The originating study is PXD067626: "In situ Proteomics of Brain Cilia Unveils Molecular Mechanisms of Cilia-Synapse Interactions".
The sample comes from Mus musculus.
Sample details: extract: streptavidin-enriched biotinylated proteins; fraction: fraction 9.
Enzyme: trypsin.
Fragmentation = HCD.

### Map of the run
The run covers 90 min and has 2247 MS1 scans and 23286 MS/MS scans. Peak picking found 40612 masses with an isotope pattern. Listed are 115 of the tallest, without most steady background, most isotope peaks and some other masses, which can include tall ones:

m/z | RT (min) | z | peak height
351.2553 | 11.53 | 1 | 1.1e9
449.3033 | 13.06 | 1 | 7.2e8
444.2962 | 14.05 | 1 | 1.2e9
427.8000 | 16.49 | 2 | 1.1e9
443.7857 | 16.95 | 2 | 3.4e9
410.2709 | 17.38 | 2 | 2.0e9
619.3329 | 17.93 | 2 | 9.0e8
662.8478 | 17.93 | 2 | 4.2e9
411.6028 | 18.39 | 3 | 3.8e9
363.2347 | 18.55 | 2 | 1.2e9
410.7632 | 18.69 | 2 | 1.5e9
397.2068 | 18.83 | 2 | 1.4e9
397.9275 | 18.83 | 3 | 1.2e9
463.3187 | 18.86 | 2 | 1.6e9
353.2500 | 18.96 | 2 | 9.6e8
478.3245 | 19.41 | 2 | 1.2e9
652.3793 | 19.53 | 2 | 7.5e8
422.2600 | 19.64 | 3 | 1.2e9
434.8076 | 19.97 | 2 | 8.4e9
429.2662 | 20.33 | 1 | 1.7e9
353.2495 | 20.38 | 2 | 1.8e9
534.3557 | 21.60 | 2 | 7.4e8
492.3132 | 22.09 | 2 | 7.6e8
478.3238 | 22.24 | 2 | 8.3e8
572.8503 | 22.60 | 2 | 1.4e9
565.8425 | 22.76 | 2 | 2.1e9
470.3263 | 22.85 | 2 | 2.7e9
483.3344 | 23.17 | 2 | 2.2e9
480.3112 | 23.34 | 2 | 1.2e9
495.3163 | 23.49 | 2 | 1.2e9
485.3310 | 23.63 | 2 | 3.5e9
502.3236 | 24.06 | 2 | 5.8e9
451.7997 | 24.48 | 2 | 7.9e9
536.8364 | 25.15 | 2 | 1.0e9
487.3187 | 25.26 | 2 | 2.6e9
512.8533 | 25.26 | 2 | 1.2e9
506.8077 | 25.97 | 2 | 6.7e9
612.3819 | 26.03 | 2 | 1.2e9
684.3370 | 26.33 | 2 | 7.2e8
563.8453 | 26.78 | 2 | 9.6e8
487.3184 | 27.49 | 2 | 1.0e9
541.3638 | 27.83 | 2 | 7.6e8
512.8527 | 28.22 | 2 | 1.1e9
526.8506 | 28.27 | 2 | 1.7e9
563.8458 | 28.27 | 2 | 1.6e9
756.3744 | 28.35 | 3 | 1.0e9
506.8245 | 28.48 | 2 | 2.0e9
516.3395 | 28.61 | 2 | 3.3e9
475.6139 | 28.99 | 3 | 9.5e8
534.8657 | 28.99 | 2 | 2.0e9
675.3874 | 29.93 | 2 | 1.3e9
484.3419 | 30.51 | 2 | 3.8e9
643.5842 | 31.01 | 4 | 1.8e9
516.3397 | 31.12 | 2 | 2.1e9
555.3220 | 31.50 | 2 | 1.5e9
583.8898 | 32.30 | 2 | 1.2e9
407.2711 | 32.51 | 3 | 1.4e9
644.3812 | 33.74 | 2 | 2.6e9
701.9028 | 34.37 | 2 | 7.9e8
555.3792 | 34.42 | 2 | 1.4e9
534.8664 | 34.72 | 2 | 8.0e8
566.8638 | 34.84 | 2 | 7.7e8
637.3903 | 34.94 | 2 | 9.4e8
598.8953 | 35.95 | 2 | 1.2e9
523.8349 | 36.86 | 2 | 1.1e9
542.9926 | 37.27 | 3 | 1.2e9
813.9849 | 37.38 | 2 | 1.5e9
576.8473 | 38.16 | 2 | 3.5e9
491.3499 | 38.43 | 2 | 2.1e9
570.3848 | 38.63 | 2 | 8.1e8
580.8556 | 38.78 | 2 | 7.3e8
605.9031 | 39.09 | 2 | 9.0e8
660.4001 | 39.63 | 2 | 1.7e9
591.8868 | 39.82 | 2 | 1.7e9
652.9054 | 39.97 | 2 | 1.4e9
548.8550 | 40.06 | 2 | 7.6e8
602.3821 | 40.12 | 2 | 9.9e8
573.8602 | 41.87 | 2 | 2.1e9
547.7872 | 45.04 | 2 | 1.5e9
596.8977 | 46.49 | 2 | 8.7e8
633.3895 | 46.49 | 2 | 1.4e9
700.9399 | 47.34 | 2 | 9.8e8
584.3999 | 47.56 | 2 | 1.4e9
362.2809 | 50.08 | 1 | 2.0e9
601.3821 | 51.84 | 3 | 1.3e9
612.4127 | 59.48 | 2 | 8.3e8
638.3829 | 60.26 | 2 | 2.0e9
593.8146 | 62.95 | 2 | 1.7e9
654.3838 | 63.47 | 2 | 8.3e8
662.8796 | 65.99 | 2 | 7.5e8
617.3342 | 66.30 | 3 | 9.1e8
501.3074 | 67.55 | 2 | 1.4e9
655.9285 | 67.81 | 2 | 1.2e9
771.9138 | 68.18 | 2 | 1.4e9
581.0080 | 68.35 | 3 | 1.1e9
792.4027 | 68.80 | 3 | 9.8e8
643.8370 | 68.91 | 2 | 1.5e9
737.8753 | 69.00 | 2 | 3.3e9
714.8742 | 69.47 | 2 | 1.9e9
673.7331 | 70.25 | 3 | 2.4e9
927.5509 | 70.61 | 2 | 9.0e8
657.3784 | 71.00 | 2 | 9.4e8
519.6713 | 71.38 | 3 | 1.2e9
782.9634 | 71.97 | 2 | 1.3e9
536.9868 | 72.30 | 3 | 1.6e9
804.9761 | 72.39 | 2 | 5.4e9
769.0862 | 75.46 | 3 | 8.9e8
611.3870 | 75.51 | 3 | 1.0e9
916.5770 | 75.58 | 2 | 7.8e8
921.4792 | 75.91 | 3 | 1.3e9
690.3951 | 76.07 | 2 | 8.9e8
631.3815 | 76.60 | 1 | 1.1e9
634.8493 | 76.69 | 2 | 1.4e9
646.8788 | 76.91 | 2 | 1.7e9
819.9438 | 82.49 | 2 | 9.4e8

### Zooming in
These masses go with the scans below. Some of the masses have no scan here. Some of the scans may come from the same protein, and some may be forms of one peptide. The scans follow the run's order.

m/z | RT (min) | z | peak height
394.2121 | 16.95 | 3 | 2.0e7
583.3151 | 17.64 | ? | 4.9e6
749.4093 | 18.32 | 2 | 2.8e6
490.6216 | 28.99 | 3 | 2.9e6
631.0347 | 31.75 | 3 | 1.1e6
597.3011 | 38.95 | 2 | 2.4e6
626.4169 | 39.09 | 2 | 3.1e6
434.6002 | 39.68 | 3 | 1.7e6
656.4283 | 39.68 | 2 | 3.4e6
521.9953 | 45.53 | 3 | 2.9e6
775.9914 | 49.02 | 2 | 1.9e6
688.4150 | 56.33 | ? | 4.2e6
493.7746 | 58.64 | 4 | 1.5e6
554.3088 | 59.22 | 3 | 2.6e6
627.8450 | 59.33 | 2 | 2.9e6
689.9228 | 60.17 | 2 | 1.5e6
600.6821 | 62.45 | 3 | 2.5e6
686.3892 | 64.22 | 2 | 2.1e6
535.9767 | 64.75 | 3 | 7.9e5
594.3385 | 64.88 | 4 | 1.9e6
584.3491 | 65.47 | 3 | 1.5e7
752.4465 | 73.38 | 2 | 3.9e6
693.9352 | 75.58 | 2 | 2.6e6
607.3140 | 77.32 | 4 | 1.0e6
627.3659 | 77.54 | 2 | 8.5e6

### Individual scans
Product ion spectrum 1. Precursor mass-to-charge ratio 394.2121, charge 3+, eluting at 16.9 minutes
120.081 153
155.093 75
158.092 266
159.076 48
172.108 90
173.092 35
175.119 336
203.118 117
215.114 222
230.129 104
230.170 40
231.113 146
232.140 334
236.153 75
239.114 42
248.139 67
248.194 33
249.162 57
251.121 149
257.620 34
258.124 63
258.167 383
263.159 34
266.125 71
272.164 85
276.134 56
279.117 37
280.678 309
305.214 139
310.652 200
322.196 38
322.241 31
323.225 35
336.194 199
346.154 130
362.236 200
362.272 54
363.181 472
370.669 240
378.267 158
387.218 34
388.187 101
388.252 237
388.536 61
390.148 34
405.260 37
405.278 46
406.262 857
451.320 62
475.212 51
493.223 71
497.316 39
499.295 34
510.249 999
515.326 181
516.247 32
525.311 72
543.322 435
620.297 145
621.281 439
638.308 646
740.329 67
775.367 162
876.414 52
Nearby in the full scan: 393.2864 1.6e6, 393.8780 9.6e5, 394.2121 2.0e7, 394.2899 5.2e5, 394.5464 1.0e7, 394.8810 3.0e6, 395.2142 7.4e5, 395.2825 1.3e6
Sequence: (tmtpro)-THQFMGR
Confidence in the match: 0.99
Protein: Sodium/potassium-transporting ATPase subunit beta-2 (Atp1b2, P14231)
Fragment assignments:
175.119	y1
232.140	y2
363.181	y3
510.249	y4
638.308	y5
775.367	y6
388.187	y6^2+
406.262	b1
543.322	b2
272.164	b2^2+
336.194	b3^2+
158.092	y1-17
215.114	y2-17
346.154	y3-17
493.223	y4-17
621.281	y5-17
525.311	b2-18
263.159	b2-18^2+
378.267	a1
515.326	a2
388.536	prec-17^3+
248.139	internal QF-28
251.121	internal FM-28
266.125	internal HQ
276.134	internal QF
279.117	internal FM
120.081	F immonium
305.214	cleaved tag

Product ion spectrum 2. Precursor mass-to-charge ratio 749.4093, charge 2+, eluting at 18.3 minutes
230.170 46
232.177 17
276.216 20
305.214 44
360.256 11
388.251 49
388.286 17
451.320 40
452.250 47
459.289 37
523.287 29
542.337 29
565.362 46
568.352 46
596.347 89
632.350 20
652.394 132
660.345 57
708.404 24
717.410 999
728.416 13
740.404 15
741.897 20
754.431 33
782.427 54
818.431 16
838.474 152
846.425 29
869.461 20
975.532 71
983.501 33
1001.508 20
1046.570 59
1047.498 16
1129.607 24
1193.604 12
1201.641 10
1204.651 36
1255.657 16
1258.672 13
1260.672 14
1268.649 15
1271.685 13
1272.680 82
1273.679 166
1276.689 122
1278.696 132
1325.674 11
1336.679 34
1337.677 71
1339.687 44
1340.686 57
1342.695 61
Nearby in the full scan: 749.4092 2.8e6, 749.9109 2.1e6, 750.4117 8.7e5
Sequence: (tmtpro)-M(ox)AHWSNK(tmtpro)
Confidence in the match: 0.99
Protein: Glutathione S-transferase Mu 1 (Gstm1, P10649)
Fragment assignments:
451.320	y1
565.362	y2
652.394	y3
838.474	y4
975.532	y5
1046.570	y6
452.250	b1
523.287	b2
660.345	b3
846.425	b4
1047.498	b6
459.289	b2-64
596.347	b3-64
782.427	b4-64
869.461	b5-64
983.501	b6-64
632.350	a3
818.431	a4
717.410	prec-64^2+
740.404	prec-18^2+
305.214	cleaved tag

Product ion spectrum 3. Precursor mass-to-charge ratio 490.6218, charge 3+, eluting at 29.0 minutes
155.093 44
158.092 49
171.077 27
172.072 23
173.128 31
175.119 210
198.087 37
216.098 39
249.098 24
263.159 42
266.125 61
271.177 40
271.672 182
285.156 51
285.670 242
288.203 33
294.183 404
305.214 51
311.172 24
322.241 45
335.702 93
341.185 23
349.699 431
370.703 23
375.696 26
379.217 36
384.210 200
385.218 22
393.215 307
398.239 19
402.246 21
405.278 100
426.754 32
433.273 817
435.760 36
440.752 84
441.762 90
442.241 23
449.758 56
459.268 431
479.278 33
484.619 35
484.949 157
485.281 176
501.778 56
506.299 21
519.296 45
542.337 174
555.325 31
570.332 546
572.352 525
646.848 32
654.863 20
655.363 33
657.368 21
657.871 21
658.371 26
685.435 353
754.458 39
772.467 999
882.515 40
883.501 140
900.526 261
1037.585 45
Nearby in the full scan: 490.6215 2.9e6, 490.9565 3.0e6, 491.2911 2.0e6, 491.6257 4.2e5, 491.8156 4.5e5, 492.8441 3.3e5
Sequence: (tmtpro)-QHQSLLGNIR
Confidence in the match: 0.99
Protein: ATP synthase F(1) complex subunit alpha, mitochondrial (Atp5f1a, Q03265)
Fragment assignments:
175.119	y1
288.203	y2
402.246	y3
459.268	y4
572.352	y5
685.435	y6
772.467	y7
900.526	y8
1037.585	y9
519.296	y9^2+
433.273	b1
570.332	b2
285.670	b2^2+
349.699	b3^2+
393.215	b4^2+
449.758	b5^2+
506.299	b6^2+
158.092	y1-17
271.177	y2-17
385.218	y3-17
442.241	y4-17
555.325	y5-17
754.458	y7-18
882.515	y8-18
883.501	y8-17
441.762	y8-18^2+
341.185	b3-17^2+
384.210	b4-18^2+
440.752	b5-18^2+
405.278	a1
542.337	a2
484.619	prec-18^3+
484.949	prec-17^3+
172.072	internal GN
198.087	internal QS-18
216.098	internal QS
266.125	internal HQ
285.156	internal LGN
398.239	internal LLGN
305.214	cleaved tag
485.281	prec-17^3+ M+1

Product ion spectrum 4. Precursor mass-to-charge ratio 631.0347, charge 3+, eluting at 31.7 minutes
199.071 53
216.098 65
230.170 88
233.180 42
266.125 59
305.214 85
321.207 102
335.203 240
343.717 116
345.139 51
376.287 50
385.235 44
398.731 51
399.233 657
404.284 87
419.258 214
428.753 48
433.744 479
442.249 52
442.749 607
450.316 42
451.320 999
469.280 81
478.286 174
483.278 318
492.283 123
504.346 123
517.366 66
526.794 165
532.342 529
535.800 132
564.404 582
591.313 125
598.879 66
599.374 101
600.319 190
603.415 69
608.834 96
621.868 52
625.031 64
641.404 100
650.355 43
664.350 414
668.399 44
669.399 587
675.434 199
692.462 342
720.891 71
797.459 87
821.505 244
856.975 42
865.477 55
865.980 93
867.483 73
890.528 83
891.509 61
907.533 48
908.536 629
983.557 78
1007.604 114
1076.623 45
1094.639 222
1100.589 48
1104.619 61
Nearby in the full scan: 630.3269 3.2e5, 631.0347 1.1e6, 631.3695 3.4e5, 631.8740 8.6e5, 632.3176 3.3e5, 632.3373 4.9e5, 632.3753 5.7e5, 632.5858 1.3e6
Sequence: (tmtpro)-NIHQSVSEQIK(tmtpro)
Confidence in the match: 0.99
Protein: Calcium/calmodulin-dependent protein kinase type 1 (Camk1, Q91YS8)
Fragment assignments:
451.320	y1
564.404	y2
692.462	y3
821.505	y4
908.536	y5
1007.604	y6
1094.639	y7
419.258	b1
532.342	b2
669.399	b3
335.203	b3^2+
797.459	b4
399.233	b4^2+
442.749	b5^2+
983.557	b6
492.283	b6^2+
535.800	b7^2+
600.319	b8^2+
664.350	b9^2+
720.891	b10^2+
675.434	y3-17
890.528	y5-18
891.509	y5-17
1076.623	y7-18
433.744	b5-18^2+
483.278	b6-18^2+
526.794	b7-18^2+
591.313	b8-18^2+
504.346	a2
641.404	a3
625.031	prec-18^3+
216.098	internal QS
266.125	internal HQ
345.139	internal SEQ
305.214	cleaved tag

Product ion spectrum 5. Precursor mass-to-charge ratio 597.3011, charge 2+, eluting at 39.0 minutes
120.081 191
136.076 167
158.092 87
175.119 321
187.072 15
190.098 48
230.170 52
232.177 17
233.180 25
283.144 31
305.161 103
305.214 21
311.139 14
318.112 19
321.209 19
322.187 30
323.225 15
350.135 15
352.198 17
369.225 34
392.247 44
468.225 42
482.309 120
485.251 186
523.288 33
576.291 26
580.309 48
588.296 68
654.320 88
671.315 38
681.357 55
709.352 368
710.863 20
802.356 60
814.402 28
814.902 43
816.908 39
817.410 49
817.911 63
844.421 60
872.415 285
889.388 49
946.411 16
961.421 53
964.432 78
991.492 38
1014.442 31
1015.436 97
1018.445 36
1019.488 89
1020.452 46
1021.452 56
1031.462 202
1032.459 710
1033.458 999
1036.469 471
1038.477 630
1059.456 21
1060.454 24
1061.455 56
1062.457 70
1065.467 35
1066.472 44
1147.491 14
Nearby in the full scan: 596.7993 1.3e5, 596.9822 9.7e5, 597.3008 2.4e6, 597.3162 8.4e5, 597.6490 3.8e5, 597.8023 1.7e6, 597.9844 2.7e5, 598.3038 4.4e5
Sequence: (tmtpro)-SMGEYFR
Confidence in the match: 0.99
Protein: ATP synthase F(1) complex subunit alpha, mitochondrial (Atp5f1a, Q03265)
Fragment assignments:
175.119	y1
322.187	y2
485.251	y3
671.315	y5
802.356	y6
392.247	b1
523.288	b2
580.309	b3
709.352	b4
872.415	b5
1019.488	b6
158.092	y1-17
305.161	y2-17
468.225	y3-17
681.357	a4
844.421	a5
991.492	a6
588.296	prec-18^2+
318.112	internal MGE
350.135	internal GEY
120.081	F immonium
136.076	Y immonium
305.214	cleaved tag

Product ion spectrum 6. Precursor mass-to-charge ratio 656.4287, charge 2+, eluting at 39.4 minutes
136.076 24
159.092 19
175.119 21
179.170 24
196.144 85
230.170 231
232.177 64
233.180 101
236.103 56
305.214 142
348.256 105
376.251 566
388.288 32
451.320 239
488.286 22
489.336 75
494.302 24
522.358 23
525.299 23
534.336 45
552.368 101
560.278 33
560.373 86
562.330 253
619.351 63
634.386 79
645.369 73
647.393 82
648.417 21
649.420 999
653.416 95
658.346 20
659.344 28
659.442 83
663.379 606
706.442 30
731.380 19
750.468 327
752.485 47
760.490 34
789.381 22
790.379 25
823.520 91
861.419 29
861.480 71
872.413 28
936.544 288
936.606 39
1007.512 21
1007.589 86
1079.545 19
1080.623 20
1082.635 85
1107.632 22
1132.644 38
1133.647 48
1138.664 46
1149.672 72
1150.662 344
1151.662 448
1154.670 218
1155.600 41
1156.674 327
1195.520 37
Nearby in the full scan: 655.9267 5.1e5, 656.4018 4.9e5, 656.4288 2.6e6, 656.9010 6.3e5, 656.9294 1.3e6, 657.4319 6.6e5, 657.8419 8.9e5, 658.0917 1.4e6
Sequence: (tmtpro)-ALAVTTK(tmtpro)
Confidence in the match: 0.99
Protein: Clustered mitochondria protein homolog (Cluh, Q5SW19)
Fragment assignments:
451.320	y1
552.368	y2
653.416	y3
752.485	y4
823.520	y5
936.606	y6
376.251	b1
489.336	b2
560.373	b3
659.442	b4
760.490	b5
348.256	a1
305.214	cleaved tag

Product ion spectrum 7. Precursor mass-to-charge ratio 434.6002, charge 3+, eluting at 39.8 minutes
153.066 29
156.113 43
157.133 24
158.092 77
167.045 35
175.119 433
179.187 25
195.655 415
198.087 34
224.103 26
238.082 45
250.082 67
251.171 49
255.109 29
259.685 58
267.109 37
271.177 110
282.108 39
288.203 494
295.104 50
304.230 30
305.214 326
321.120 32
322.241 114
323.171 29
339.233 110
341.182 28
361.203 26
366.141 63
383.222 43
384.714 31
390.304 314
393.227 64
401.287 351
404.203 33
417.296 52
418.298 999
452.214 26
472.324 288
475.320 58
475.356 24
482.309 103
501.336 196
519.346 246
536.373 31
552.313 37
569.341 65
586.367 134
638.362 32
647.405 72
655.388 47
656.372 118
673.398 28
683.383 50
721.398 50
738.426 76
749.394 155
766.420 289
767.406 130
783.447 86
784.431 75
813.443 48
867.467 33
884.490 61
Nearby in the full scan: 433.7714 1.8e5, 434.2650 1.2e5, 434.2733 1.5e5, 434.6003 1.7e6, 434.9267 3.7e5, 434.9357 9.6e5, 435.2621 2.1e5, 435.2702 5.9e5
Sequence: (tmtpro)-ITQS(-h2o)NAILR
Confidence in the match: 0.85
Protein: Glutathione S-transferase Mu 1 (Gstm1, P10649) (or a close relative)
Fragment assignments:
175.119	y1
288.203	y2
401.287	y3
472.324	y4
586.367	y5
655.388	y6
783.447	y7
884.490	y8
418.298	b1
519.346	b2
647.405	b3
158.092	y1-17
271.177	y2-17
569.341	y5-17
638.362	y6-17
766.420	y7-17
383.222	y7-18^2+
867.467	y8-17
501.336	b2-18
813.443	b5-17
390.304	a1
198.087	internal QS(-h2o)
255.109	internal S(-h2o)NA
305.214	cleaved tag

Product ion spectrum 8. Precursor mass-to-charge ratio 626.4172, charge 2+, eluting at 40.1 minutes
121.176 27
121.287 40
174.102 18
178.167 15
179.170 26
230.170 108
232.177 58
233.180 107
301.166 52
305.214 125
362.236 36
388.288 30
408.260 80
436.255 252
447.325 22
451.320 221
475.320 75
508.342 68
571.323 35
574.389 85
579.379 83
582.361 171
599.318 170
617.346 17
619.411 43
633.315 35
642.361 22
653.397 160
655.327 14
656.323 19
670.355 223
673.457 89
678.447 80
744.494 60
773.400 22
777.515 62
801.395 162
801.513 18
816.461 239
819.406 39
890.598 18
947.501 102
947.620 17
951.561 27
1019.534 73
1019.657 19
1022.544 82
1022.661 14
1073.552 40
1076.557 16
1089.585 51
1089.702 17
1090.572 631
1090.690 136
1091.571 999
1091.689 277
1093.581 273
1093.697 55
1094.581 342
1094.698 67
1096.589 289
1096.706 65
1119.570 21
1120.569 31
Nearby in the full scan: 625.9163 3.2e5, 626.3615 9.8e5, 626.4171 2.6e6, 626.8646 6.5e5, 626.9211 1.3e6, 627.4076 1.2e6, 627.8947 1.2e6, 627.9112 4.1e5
Sequence: (tmtpro)-GIVVAGK(tmtpro)
Confidence in the match: 0.90
Protein: Phosphorylase b kinase regulatory subunit beta (Phkb, Q7TSH2)
Fragment assignments:
451.320	y1
508.342	y2
579.379	y3
678.447	y4
777.515	y5
890.598	y6
362.236	b1
475.320	b2
574.389	b3
673.457	b4
744.494	b5
801.513	b6
447.325	a2
305.214	cleaved tag

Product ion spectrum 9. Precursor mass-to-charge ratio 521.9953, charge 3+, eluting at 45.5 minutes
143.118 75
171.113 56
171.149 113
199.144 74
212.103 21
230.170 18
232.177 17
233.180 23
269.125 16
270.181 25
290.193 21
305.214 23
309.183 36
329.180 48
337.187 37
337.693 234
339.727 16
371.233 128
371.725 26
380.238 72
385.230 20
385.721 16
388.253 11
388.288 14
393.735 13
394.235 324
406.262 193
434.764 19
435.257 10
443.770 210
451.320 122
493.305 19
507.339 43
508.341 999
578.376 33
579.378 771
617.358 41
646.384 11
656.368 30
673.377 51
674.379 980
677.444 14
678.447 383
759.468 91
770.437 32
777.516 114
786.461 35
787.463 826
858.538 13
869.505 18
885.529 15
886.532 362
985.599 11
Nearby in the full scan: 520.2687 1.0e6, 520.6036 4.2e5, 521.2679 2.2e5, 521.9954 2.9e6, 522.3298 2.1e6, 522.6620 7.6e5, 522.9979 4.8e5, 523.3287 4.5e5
Compared with scan 8, this peptide measures about 312.14 Da heavier. Recurring here: that scan's y1, y2, y3, y4 and y5. Shifted by that mass: scan 8's b1 to 674.379 (b4 here), b2 to 787.463 (b5 here), b3 to 886.532 (b6 here), b4 to 985.599 (b7 here).
Sequence: (tmtpro)-TPNGIVVAGK(tmtpro)
Confidence in the match: 0.99
Protein: Phosphorylase b kinase regulatory subunit beta (Phkb, Q7TSH2)
Fragment assignments:
451.320	y1
508.341	y2
579.378	y3
290.193	y3^2+
678.447	y4
339.727	y4^2+
777.516	y5
406.262	b1
617.358	b3
674.379	b4
787.463	b5
886.532	b6
985.599	b7
656.368	b4-18
770.437	b5-17
869.505	b6-17
646.384	a4
759.468	a5
858.538	a6
143.118	internal GI-28
171.113	internal GI
171.149	internal VV-28
199.144	internal VV
212.103	internal PN
269.125	internal PNG
270.181	internal GIV
305.214	cleaved tag

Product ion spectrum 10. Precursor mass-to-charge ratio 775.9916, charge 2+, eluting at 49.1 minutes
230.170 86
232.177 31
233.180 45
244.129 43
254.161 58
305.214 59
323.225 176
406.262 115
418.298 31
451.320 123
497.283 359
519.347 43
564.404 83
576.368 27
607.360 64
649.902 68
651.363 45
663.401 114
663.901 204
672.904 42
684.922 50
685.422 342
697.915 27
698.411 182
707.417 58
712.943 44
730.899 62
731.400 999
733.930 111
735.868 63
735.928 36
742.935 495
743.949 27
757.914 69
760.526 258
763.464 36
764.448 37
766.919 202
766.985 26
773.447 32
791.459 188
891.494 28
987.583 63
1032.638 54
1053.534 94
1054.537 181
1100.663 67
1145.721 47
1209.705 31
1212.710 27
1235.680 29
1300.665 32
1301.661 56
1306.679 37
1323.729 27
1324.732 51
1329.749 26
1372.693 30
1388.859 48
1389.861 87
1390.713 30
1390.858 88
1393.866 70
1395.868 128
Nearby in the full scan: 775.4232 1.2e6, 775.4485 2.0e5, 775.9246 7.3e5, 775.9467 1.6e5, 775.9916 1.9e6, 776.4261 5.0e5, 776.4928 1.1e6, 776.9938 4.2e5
Sequence: (tmtpro)-TLGSQPVLK(tmtpro)
Confidence in the match: 0.99
Protein: Semaphorin-4A (Sema4a, Q62178)
Fragment assignments:
451.320	y1
564.404	y2
760.526	y4
1032.638	y7
1145.721	y8
406.262	b1
519.347	b2
576.368	b3
663.401	b4
791.459	b5
987.583	b7
1100.663	b8
773.447	b5-18
763.464	a5
766.985	prec-18^2+
305.214	cleaved tag

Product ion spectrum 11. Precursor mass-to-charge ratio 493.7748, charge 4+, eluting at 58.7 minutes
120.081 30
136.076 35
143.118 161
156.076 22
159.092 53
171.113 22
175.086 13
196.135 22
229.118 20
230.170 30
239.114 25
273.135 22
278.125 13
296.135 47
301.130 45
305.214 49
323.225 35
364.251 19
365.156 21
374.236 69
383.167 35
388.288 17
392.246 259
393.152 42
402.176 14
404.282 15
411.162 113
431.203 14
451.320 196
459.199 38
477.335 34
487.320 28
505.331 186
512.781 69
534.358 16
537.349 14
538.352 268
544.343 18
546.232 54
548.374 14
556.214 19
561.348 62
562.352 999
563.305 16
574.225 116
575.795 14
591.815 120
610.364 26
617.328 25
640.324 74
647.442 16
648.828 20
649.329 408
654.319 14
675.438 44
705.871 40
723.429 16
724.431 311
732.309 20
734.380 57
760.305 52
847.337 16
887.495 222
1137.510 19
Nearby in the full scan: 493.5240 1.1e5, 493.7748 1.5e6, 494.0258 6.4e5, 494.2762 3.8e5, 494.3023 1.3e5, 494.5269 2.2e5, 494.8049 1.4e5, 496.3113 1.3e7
Sequence: (tmtpro)-SLGIDGTHYWSK(tmtpro)
Confidence in the match: 0.99
Protein: Dihydropyrimidinase-related protein 3 (Dpysl3, Q62188)
Fragment assignments:
451.320	y1
538.352	y2
724.431	y3
887.495	y4
512.781	y5^2+
563.305	y6^2+
591.815	y7^2+
649.329	y8^2+
705.871	y9^2+
734.380	y10^2+
392.246	b1
505.331	b2
562.352	b3
675.438	b4
640.324	y8-18^2+
487.320	b2-18
544.343	b3-18
364.251	a1
477.335	a2
534.358	a3
647.442	a4
143.118	internal LG-28
171.113	internal LG
229.118	internal ID
239.114	internal TH
273.135	internal HY-28
278.125	internal GTH-18
296.135	internal GTH
301.130	internal HY
402.176	internal THY
411.162	internal DGTH
459.199	internal GTHY
136.076	Y immonium
159.092	W immonium
305.214	cleaved tag

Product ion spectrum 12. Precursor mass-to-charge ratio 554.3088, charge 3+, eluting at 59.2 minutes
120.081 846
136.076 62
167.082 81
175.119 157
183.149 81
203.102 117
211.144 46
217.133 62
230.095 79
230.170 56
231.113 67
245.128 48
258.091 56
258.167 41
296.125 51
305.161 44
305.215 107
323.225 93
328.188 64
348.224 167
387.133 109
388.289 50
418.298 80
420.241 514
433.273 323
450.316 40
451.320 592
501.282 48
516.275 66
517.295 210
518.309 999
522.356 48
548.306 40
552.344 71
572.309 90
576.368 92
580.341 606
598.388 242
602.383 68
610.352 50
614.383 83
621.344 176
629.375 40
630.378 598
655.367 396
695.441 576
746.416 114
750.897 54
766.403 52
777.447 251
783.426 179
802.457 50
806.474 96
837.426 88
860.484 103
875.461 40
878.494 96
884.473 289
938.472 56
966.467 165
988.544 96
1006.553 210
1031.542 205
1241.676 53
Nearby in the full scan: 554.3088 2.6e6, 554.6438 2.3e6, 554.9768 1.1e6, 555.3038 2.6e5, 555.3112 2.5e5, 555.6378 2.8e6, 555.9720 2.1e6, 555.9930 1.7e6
Sequence: (tmtpro)-DPLFTQHPVFR
Confidence in the match: 0.99
Protein: Peroxisomal ATPase PEX1 (Pex1, Q5BL07)
Fragment assignments:
175.119	y1
518.309	y4
655.367	y5
328.188	y5^2+
783.426	y6
884.473	y7
1031.542	y8
516.275	y8^2+
1241.676	y10
621.344	y10^2+
420.241	b1
517.295	b2
630.378	b3
777.447	b4
878.494	b5
1006.553	b6
572.309	b7^2+
305.161	y2-17
501.282	y4-17
766.403	y6-17
860.484	b5-18
988.544	b6-18
602.383	a3
548.306	prec-18^3+
183.149	internal PL-28
211.144	internal PL
120.081	F immonium
305.215	cleaved tag

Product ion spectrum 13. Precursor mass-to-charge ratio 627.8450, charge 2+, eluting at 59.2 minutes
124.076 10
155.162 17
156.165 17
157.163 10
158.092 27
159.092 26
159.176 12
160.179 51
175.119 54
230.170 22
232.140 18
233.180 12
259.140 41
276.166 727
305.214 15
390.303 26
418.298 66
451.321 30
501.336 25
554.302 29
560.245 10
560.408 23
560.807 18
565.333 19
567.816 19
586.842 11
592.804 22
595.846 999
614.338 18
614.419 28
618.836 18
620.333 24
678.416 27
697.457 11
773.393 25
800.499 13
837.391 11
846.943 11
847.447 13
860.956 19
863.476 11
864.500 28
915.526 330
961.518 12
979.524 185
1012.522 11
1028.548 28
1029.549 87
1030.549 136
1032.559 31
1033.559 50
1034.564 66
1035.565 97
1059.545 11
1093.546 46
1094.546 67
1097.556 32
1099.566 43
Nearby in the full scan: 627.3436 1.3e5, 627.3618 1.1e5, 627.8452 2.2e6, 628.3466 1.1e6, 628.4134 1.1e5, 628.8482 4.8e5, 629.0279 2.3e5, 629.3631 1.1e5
Sequence: (tmtpro)-LM(ox)IWDTR
Confidence in the match: 0.50
Competing matches: (tmtpro)-IM(ox)IWDTR (0.50)
Protein: Histone-binding protein RBBP4 (Rbbp4, Q60972) (or a close relative)
Fragment assignments for the leading candidate:
175.119	y1
276.166	y2
837.391	y6
418.298	b1
565.333	b2
678.416	b3
864.500	b4
979.524	b5
158.092	y1-17
259.140	y2-17
560.245	y4-17
773.393	y6-64
501.336	b2-64
614.419	b3-64
800.499	b4-64
915.526	b5-64
961.518	b5-18
390.303	a1
595.846	prec-64^2+
618.836	prec-18^2+
159.092	W immonium
305.214	cleaved tag

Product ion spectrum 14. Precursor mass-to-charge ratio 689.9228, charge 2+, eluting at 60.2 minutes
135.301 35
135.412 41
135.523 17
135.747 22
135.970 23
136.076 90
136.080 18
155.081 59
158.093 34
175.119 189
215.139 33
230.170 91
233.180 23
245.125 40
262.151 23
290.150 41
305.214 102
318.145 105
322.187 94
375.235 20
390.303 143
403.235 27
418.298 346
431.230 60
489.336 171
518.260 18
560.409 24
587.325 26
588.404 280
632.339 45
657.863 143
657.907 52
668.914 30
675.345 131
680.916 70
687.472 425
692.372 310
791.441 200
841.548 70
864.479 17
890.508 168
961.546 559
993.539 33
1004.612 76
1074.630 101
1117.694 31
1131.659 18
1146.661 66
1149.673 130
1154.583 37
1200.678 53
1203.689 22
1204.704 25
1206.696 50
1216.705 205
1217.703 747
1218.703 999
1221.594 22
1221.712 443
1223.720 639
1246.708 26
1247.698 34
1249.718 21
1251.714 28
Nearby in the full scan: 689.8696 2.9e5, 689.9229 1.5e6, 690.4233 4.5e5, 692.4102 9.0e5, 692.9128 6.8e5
Sequence: (tmtpro)-IAVVPGYISR
Confidence in the match: 0.99
Protein: Dolichyl-diphosphooligosaccharide--protein glycosyltransferase subunit STT3A (Stt3a, P46978)
Fragment assignments:
175.119	y1
262.151	y2
375.235	y3
692.372	y6
791.441	y7
890.508	y8
961.546	y9
418.298	b1
489.336	b2
588.404	b3
687.472	b4
841.548	b6
1004.612	b7
1117.694	b8
158.093	y1-17
245.125	y2-17
675.345	y6-17
390.303	a1
560.409	a3
680.916	prec-18^2+
155.081	internal PG
318.145	internal PGY
431.230	internal PGYI
518.260	internal PGYIS
136.076	Y immonium
305.214	cleaved tag

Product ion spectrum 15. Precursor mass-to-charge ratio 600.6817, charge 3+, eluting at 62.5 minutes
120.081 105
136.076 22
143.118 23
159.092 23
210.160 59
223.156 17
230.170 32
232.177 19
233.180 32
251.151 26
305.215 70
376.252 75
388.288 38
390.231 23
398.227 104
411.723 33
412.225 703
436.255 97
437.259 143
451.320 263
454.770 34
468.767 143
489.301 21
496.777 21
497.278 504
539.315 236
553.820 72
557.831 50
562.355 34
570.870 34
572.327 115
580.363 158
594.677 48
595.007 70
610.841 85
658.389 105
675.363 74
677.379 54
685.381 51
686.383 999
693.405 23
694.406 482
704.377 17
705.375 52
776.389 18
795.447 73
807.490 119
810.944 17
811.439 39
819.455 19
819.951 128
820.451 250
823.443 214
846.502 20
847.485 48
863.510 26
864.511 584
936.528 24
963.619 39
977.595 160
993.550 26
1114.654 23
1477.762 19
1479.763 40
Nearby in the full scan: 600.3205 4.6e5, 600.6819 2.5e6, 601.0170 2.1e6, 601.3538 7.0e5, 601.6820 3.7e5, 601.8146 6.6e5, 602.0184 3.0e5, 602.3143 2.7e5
Sequence: (tmtpro)-AYFHLGINEK(tmtpro)
Confidence in the match: 0.99
Protein: Phosphorylase b kinase regulatory subunit beta (Phkb, Q7TSH2)
Fragment assignments:
451.320	y1
580.363	y2
694.406	y3
807.490	y4
864.511	y5
977.595	y6
489.301	y6^2+
1114.654	y7
557.831	y7^2+
376.252	b1
539.315	b2
686.383	b3
823.443	b4
412.225	b4^2+
936.528	b5
468.767	b5^2+
993.550	b6
497.278	b6^2+
553.820	b7^2+
610.841	b8^2+
675.363	b9^2+
562.355	y2-18
677.379	y3-17
846.502	y5-18
847.485	y5-17
704.377	y9-17^2+
658.389	a3
795.447	a4
594.677	prec-18^3+
595.007	prec-17^3+
223.156	internal HL-28
251.151	internal HL
120.081	F immonium
136.076	Y immonium
305.215	cleaved tag

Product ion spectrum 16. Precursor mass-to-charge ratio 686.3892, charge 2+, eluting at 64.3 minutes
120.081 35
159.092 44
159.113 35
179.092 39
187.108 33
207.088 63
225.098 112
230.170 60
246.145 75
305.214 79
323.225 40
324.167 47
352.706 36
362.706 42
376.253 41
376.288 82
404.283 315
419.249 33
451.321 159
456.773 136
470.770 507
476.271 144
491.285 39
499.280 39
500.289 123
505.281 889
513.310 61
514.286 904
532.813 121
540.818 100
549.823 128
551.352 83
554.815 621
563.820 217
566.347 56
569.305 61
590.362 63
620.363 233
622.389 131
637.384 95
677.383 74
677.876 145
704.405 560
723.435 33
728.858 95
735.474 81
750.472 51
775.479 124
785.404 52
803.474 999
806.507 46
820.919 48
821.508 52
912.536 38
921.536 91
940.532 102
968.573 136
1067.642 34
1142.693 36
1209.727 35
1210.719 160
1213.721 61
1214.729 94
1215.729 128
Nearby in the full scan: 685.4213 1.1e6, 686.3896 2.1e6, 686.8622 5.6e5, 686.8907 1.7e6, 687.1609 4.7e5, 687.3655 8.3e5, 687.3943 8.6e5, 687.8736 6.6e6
Sequence: (tmtpro)-VWNVHSVLN
Confidence in the match: 0.99
Protein: Eukaryotic translation initiation factor 3 subunit L (Eif3l, Q8QZY1)
Fragment assignments:
246.145	y2
569.305	y5
404.283	b1
590.362	b2
704.405	b3
803.474	b4
940.532	b5
470.770	b5^2+
514.286	b6^2+
563.820	b7^2+
620.363	b8^2+
505.281	b6-18^2+
554.815	b7-18^2+
376.288	a1
775.479	a4
912.536	a5
677.383	prec-18^2+
677.876	prec-17^2+
159.113	internal SV-28
187.108	internal SV
207.088	internal HS-18
225.098	internal HS
324.167	internal VHS
159.092	W immonium
305.214	cleaved tag

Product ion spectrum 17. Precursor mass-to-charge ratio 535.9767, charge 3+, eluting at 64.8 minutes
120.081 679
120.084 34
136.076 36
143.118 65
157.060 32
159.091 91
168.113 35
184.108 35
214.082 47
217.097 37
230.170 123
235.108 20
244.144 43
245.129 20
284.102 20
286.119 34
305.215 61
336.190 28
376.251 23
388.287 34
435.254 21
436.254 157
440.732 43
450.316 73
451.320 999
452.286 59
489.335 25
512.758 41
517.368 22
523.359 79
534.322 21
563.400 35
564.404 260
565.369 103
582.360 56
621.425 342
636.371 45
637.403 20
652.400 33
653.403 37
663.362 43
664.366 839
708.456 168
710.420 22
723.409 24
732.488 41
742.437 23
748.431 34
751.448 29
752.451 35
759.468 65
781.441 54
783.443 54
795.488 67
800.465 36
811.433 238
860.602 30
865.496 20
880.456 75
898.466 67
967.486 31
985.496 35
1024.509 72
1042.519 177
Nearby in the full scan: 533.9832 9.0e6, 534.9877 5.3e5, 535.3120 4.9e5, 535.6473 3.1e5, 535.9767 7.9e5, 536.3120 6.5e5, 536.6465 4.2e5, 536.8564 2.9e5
Sequence: (tmtpro)-MVEFSSGLK(tmtpro)
Confidence in the match: 0.99
Protein: ATP synthase F(1) complex subunit alpha, mitochondrial (Atp5f1a, Q03265)
Fragment assignments:
451.320	y1
564.404	y2
621.425	y3
708.456	y4
795.488	y5
436.254	b1
664.366	b3
811.433	b4
898.466	b5
985.496	b6
1042.519	b7
880.456	b5-18
967.486	b6-18
1024.509	b7-18
636.371	a3
783.443	a4
217.097	internal FS-18
235.108	internal FS
120.081	F immonium
305.215	cleaved tag

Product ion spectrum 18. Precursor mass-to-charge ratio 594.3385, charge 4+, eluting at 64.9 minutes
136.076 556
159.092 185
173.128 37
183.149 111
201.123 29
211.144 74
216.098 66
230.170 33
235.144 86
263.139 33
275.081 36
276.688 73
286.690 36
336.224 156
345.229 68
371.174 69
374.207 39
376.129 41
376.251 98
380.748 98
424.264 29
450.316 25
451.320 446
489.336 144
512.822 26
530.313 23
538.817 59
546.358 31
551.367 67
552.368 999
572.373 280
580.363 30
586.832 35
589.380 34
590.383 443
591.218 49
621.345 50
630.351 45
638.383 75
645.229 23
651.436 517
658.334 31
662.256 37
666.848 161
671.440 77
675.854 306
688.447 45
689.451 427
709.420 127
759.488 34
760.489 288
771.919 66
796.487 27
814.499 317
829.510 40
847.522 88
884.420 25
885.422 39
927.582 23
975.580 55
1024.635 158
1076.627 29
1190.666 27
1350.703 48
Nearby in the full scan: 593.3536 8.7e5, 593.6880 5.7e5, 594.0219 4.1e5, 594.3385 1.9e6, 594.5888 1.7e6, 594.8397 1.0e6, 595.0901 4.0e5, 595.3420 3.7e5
Sequence: (tmtpro)-AITVASQTNC(cam)PLYVTK(tmtpro)
Confidence in the match: 0.99
Protein: Dihydropyrimidinase-related protein 3 (Dpysl3, Q62188)
Fragment assignments:
451.320	y1
552.368	y2
276.688	y2^2+
651.436	y3
814.499	y4
927.582	y5
1024.635	y6
512.822	y6^2+
376.251	b1
489.336	b2
590.383	b3
689.451	b4
760.489	b5
847.522	b6
975.580	b7
1076.627	b8
1190.666	b9
1350.703	b10
796.487	y4-18
572.373	b3-18
671.440	b4-18
829.510	b6-18
173.128	internal TV-28
183.149	internal PL-28
201.123	internal TV
211.144	internal PL
216.098	internal SQ
235.144	internal YV-28
263.139	internal YV
275.081	internal NC(cam)
371.174	internal C(cam)PL
374.207	internal PLY
376.129	internal TNC(cam)
136.076	Y immonium

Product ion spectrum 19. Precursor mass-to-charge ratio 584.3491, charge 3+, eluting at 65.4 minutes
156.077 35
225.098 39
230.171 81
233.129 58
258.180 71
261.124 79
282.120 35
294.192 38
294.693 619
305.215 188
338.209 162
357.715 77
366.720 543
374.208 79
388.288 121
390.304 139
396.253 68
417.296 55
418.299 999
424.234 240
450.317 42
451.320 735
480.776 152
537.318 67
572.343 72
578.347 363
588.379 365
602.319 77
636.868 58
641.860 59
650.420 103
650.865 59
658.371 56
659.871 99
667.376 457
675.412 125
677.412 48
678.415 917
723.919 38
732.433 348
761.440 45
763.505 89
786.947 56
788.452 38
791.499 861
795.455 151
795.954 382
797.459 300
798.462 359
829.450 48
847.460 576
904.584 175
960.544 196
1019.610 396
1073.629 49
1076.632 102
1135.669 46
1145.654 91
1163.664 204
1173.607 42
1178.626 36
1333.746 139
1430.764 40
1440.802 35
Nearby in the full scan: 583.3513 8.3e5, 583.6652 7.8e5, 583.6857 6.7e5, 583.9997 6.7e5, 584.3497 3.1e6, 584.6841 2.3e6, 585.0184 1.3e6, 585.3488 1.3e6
Sequence: (tmtpro)-LPYLIDGSHK(tmtpro)
Confidence in the match: 0.99
Protein: Glutathione S-transferase Mu 1 (Gstm1, P10649) (or a close relative)
Fragment assignments:
451.320	y1
588.379	y2
294.693	y2^2+
675.412	y3
338.209	y3^2+
732.433	y4
366.720	y4^2+
847.460	y5
424.234	y5^2+
960.544	y6
480.776	y6^2+
1073.629	y7
537.318	y7^2+
1333.746	y9
667.376	y9^2+
418.299	b1
678.415	b3
791.499	b4
904.584	b5
1019.610	b6
1076.632	b7
1163.664	b8
650.865	b9^2+
357.715	y4-18^2+
829.450	y5-18
658.371	y9-18^2+
1145.654	b8-18
641.860	b9-18^2+
390.304	a1
650.420	a3
763.505	a4
1135.669	a8
578.347	prec-18^3+
225.098	internal SH
233.129	internal PY-28
261.124	internal PY
282.120	internal GSH
374.208	internal PYL
602.319	internal PYLID
305.215	cleaved tag

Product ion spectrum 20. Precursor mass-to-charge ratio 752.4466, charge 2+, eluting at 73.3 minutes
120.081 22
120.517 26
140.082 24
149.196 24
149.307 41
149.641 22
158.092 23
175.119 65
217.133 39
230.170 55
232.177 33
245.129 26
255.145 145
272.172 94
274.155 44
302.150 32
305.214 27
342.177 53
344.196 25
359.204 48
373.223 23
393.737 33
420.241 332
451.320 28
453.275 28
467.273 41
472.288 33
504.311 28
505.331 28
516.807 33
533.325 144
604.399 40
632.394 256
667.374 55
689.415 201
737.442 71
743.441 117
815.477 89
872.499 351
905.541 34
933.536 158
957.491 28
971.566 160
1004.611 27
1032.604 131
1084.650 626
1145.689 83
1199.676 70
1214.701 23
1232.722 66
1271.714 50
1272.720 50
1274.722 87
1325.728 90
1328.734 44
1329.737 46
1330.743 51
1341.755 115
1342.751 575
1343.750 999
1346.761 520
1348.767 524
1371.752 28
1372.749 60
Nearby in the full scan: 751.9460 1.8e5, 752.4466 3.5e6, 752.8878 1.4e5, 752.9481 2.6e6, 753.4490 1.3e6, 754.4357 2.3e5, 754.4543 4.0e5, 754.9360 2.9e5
Sequence: (tmtpro)-DLVGPFVLSPR
Confidence in the match: 0.99
Protein: NAD-dependent protein deacetylase sirtuin-3 (Sirt3, Q8R104)
Fragment assignments:
175.119	y1
272.172	y2
359.204	y3
472.288	y4
815.477	y7
872.499	y8
971.566	y9
1084.650	y10
420.241	b1
533.325	b2
632.394	b3
689.415	b4
933.536	b6
1032.604	b7
1145.689	b8
1232.722	b9
158.092	y1-17
255.145	y2-17
342.177	y3-17
1214.701	b9-18
505.331	a2
604.399	a3
905.541	a6
1004.611	a7
743.441	prec-18^2+
217.133	internal PF-28
245.129	internal PF
302.150	internal GPF
344.196	internal PFV
120.081	F immonium
305.214	cleaved tag

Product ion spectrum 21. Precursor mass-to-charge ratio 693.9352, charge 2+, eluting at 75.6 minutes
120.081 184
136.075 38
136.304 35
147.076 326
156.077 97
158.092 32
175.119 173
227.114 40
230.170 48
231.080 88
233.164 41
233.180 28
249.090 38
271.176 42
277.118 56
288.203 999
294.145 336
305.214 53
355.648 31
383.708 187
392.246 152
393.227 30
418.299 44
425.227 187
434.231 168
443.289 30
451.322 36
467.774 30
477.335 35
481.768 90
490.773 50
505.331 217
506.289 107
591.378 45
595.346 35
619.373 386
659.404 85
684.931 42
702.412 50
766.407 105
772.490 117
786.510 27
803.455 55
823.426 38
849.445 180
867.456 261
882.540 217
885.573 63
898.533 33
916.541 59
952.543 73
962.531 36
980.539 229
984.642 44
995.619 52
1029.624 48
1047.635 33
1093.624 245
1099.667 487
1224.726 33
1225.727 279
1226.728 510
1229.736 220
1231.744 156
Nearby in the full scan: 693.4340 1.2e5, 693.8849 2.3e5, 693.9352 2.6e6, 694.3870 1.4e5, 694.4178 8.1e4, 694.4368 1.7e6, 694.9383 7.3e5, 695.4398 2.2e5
Sequence: (tmtpro)-SLPGLIVDLR
Confidence in the match: 0.99
Protein: Vacuolar protein sorting-associated protein 45 (Vps45, P97390)
Fragment assignments:
175.119	y1
288.203	y2
882.540	y8
995.619	y9
392.246	b1
505.331	b2
659.404	b4
772.490	b5
885.573	b6
984.642	b7
1099.667	b8
158.092	y1-17
271.176	y2-17
477.335	a2
684.931	prec-18^2+
595.346	internal PGLIVD
305.214	cleaved tag

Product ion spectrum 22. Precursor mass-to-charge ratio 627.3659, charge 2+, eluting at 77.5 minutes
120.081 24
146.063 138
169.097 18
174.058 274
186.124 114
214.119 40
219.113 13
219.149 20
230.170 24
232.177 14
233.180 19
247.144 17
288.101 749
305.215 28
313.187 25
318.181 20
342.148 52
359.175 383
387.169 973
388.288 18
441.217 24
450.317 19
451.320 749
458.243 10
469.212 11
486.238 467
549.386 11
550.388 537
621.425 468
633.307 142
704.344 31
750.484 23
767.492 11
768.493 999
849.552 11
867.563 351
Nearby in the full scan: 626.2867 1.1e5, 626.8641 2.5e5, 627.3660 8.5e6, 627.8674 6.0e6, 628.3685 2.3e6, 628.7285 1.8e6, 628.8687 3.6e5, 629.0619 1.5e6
Sequence: (ac)-MNVVFAVK(tmtpro)
Confidence in the match: 0.99
Protein: Vacuolar protein sorting-associated protein 45 (Vps45, P97390)
Fragment assignments:
451.320	y1
550.388	y2
621.425	y3
768.493	y4
867.563	y5
174.058	b1
288.101	b2
387.169	b3
486.238	b4
633.307	b5
704.344	b6
750.484	y4-18
469.212	b4-17
146.063	a1
359.175	a3
458.243	a4
186.124	internal NV-28
214.119	internal NV
219.113	internal FA
219.149	internal VF-28
247.144	internal VF
313.187	internal NVV
318.181	internal VFA
120.081	F immonium
305.215	cleaved tag

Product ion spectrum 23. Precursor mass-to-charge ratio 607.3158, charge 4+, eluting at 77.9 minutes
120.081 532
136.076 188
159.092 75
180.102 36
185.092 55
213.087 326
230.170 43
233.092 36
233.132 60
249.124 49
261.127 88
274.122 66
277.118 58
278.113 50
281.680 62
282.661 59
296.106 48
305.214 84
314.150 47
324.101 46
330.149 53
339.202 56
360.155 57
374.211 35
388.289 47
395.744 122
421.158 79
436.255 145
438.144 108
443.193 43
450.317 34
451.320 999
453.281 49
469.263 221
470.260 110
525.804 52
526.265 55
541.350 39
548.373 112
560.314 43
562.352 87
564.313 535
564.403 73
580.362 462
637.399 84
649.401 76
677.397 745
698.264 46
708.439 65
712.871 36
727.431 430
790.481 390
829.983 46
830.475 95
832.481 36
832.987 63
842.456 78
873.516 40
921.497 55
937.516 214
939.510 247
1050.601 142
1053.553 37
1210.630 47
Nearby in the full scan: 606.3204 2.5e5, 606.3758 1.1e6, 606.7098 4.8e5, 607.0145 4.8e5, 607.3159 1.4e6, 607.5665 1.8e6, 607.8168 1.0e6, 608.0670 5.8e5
Sequence: (tmtpro)-MQLIM(ox)LC(cam)YNPDFEK(tmtpro)
Confidence in the match: 0.99
Protein: Glutathione S-transferase Mu 1 (Gstm1, P10649)
Fragment assignments:
451.320	y1
580.362	y2
727.431	y3
842.456	y4
939.510	y5
470.260	y5^2+
1053.553	y6
436.255	b1
564.313	b2
677.397	b3
790.481	b4
937.516	b5
1050.601	b6
1210.630	b7
562.352	y2-18
281.680	y2-18^2+
921.497	y5-18
873.516	b5-64
649.401	a3
185.092	internal PD-28
213.087	internal PD
233.132	internal IM(ox)-28
249.124	internal FE-28
261.127	internal IM(ox)
274.122	internal LC(cam)
277.118	internal FE
278.113	internal YN
296.106	internal C(cam)Y-28
324.101	internal C(cam)Y
360.155	internal PDF
374.211	internal LIM(ox)
421.158	internal M(ox)LC(cam)
438.144	internal C(cam)YN
120.081	F immonium
136.076	Y immonium
305.214	cleaved tag

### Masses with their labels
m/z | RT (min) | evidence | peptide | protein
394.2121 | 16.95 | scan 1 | (tmtpro)-THQFMGR | Atp1b2
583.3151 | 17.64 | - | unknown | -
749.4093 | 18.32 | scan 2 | (tmtpro)-M(ox)AHWSNK(tmtpro) | Gstm1
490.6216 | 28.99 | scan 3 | (tmtpro)-QHQSLLGNIR | Atp5f1a
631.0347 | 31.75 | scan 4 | (tmtpro)-NIHQSVSEQIK(tmtpro) | Camk1
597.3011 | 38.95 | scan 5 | (tmtpro)-SMGEYFR | Atp5f1a
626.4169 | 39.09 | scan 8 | (tmtpro)-GIVVAGK(tmtpro) | Phkb
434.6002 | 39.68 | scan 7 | (tmtpro)-ITQS(-h2o)NAILR | Gstm1 (or a close relative)
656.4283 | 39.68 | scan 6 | (tmtpro)-ALAVTTK(tmtpro) | Cluh
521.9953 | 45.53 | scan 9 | (tmtpro)-TPNGIVVAGK(tmtpro) | Phkb
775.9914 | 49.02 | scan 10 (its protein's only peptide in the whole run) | (tmtpro)-TLGSQPVLK(tmtpro) | Sema4a (rests on one peptide)
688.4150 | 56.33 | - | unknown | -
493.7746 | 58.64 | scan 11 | (tmtpro)-SLGIDGTHYWSK(tmtpro) | Dpysl3
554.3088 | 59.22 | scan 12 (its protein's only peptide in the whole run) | (tmtpro)-DPLFTQHPVFR | Pex1 (rests on one peptide)
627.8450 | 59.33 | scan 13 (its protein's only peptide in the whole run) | (tmtpro)-LM(ox)IWDTR (I or L uncertain) | Rbbp4 (or a close relative) (rests on one peptide)
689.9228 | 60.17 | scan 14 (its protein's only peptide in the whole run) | (tmtpro)-IAVVPGYISR | Stt3a (rests on one peptide)
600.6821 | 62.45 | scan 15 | (tmtpro)-AYFHLGINEK(tmtpro) | Phkb
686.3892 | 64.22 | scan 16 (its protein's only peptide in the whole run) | (tmtpro)-VWNVHSVLN | Eif3l (rests on one peptide)
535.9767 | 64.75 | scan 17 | (tmtpro)-MVEFSSGLK(tmtpro) | Atp5f1a
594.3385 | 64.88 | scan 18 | (tmtpro)-AITVASQTNC(cam)PLYVTK(tmtpro) | Dpysl3
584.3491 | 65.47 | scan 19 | (tmtpro)-LPYLIDGSHK(tmtpro) | Gstm1 (or a close relative)
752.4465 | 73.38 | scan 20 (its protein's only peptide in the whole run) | (tmtpro)-DLVGPFVLSPR | Sirt3 (rests on one peptide)
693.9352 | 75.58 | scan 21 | (tmtpro)-SLPGLIVDLR | Vps45
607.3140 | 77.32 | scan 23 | (tmtpro)-MQLIM(ox)LC(cam)YNPDFEK(tmtpro) | Gstm1
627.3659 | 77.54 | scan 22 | (ac)-MNVVFAVK(tmtpro) | Vps45

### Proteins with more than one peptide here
- Scans 2, 7, 19 and 23: 4 peptides of Glutathione S-transferase Mu 1 (Gstm1, P10649). These scans cover residues 60-78, 109-122 and 212-218 of its 218 residues. 2 of the peptides could also come from a close relative.
- Scans 3, 5 and 17: 3 peptides of ATP synthase F(1) complex subunit alpha, mitochondrial (Atp5f1a, Q03265). These scans cover residues 95-103, 295-301 and 518-527 of its 553 residues.
- Scans 8, 9 and 15: 3 peptides of Phosphorylase b kinase regulatory subunit beta (Phkb, Q7TSH2). These scans cover residues 529-538 and 944-953 of its 1085 residues.
- Scans 11 and 18: 2 peptides of Dihydropyrimidinase-related protein 3 (Dpysl3, Q62188). These scans cover residues 239-254 and 282-293 of its 570 residues.
- Scans 21 and 22: 2 peptides of Vacuolar protein sorting-associated protein 45 (Vps45, P97390). These scans cover residues 1-8 and 402-411 of its 570 residues.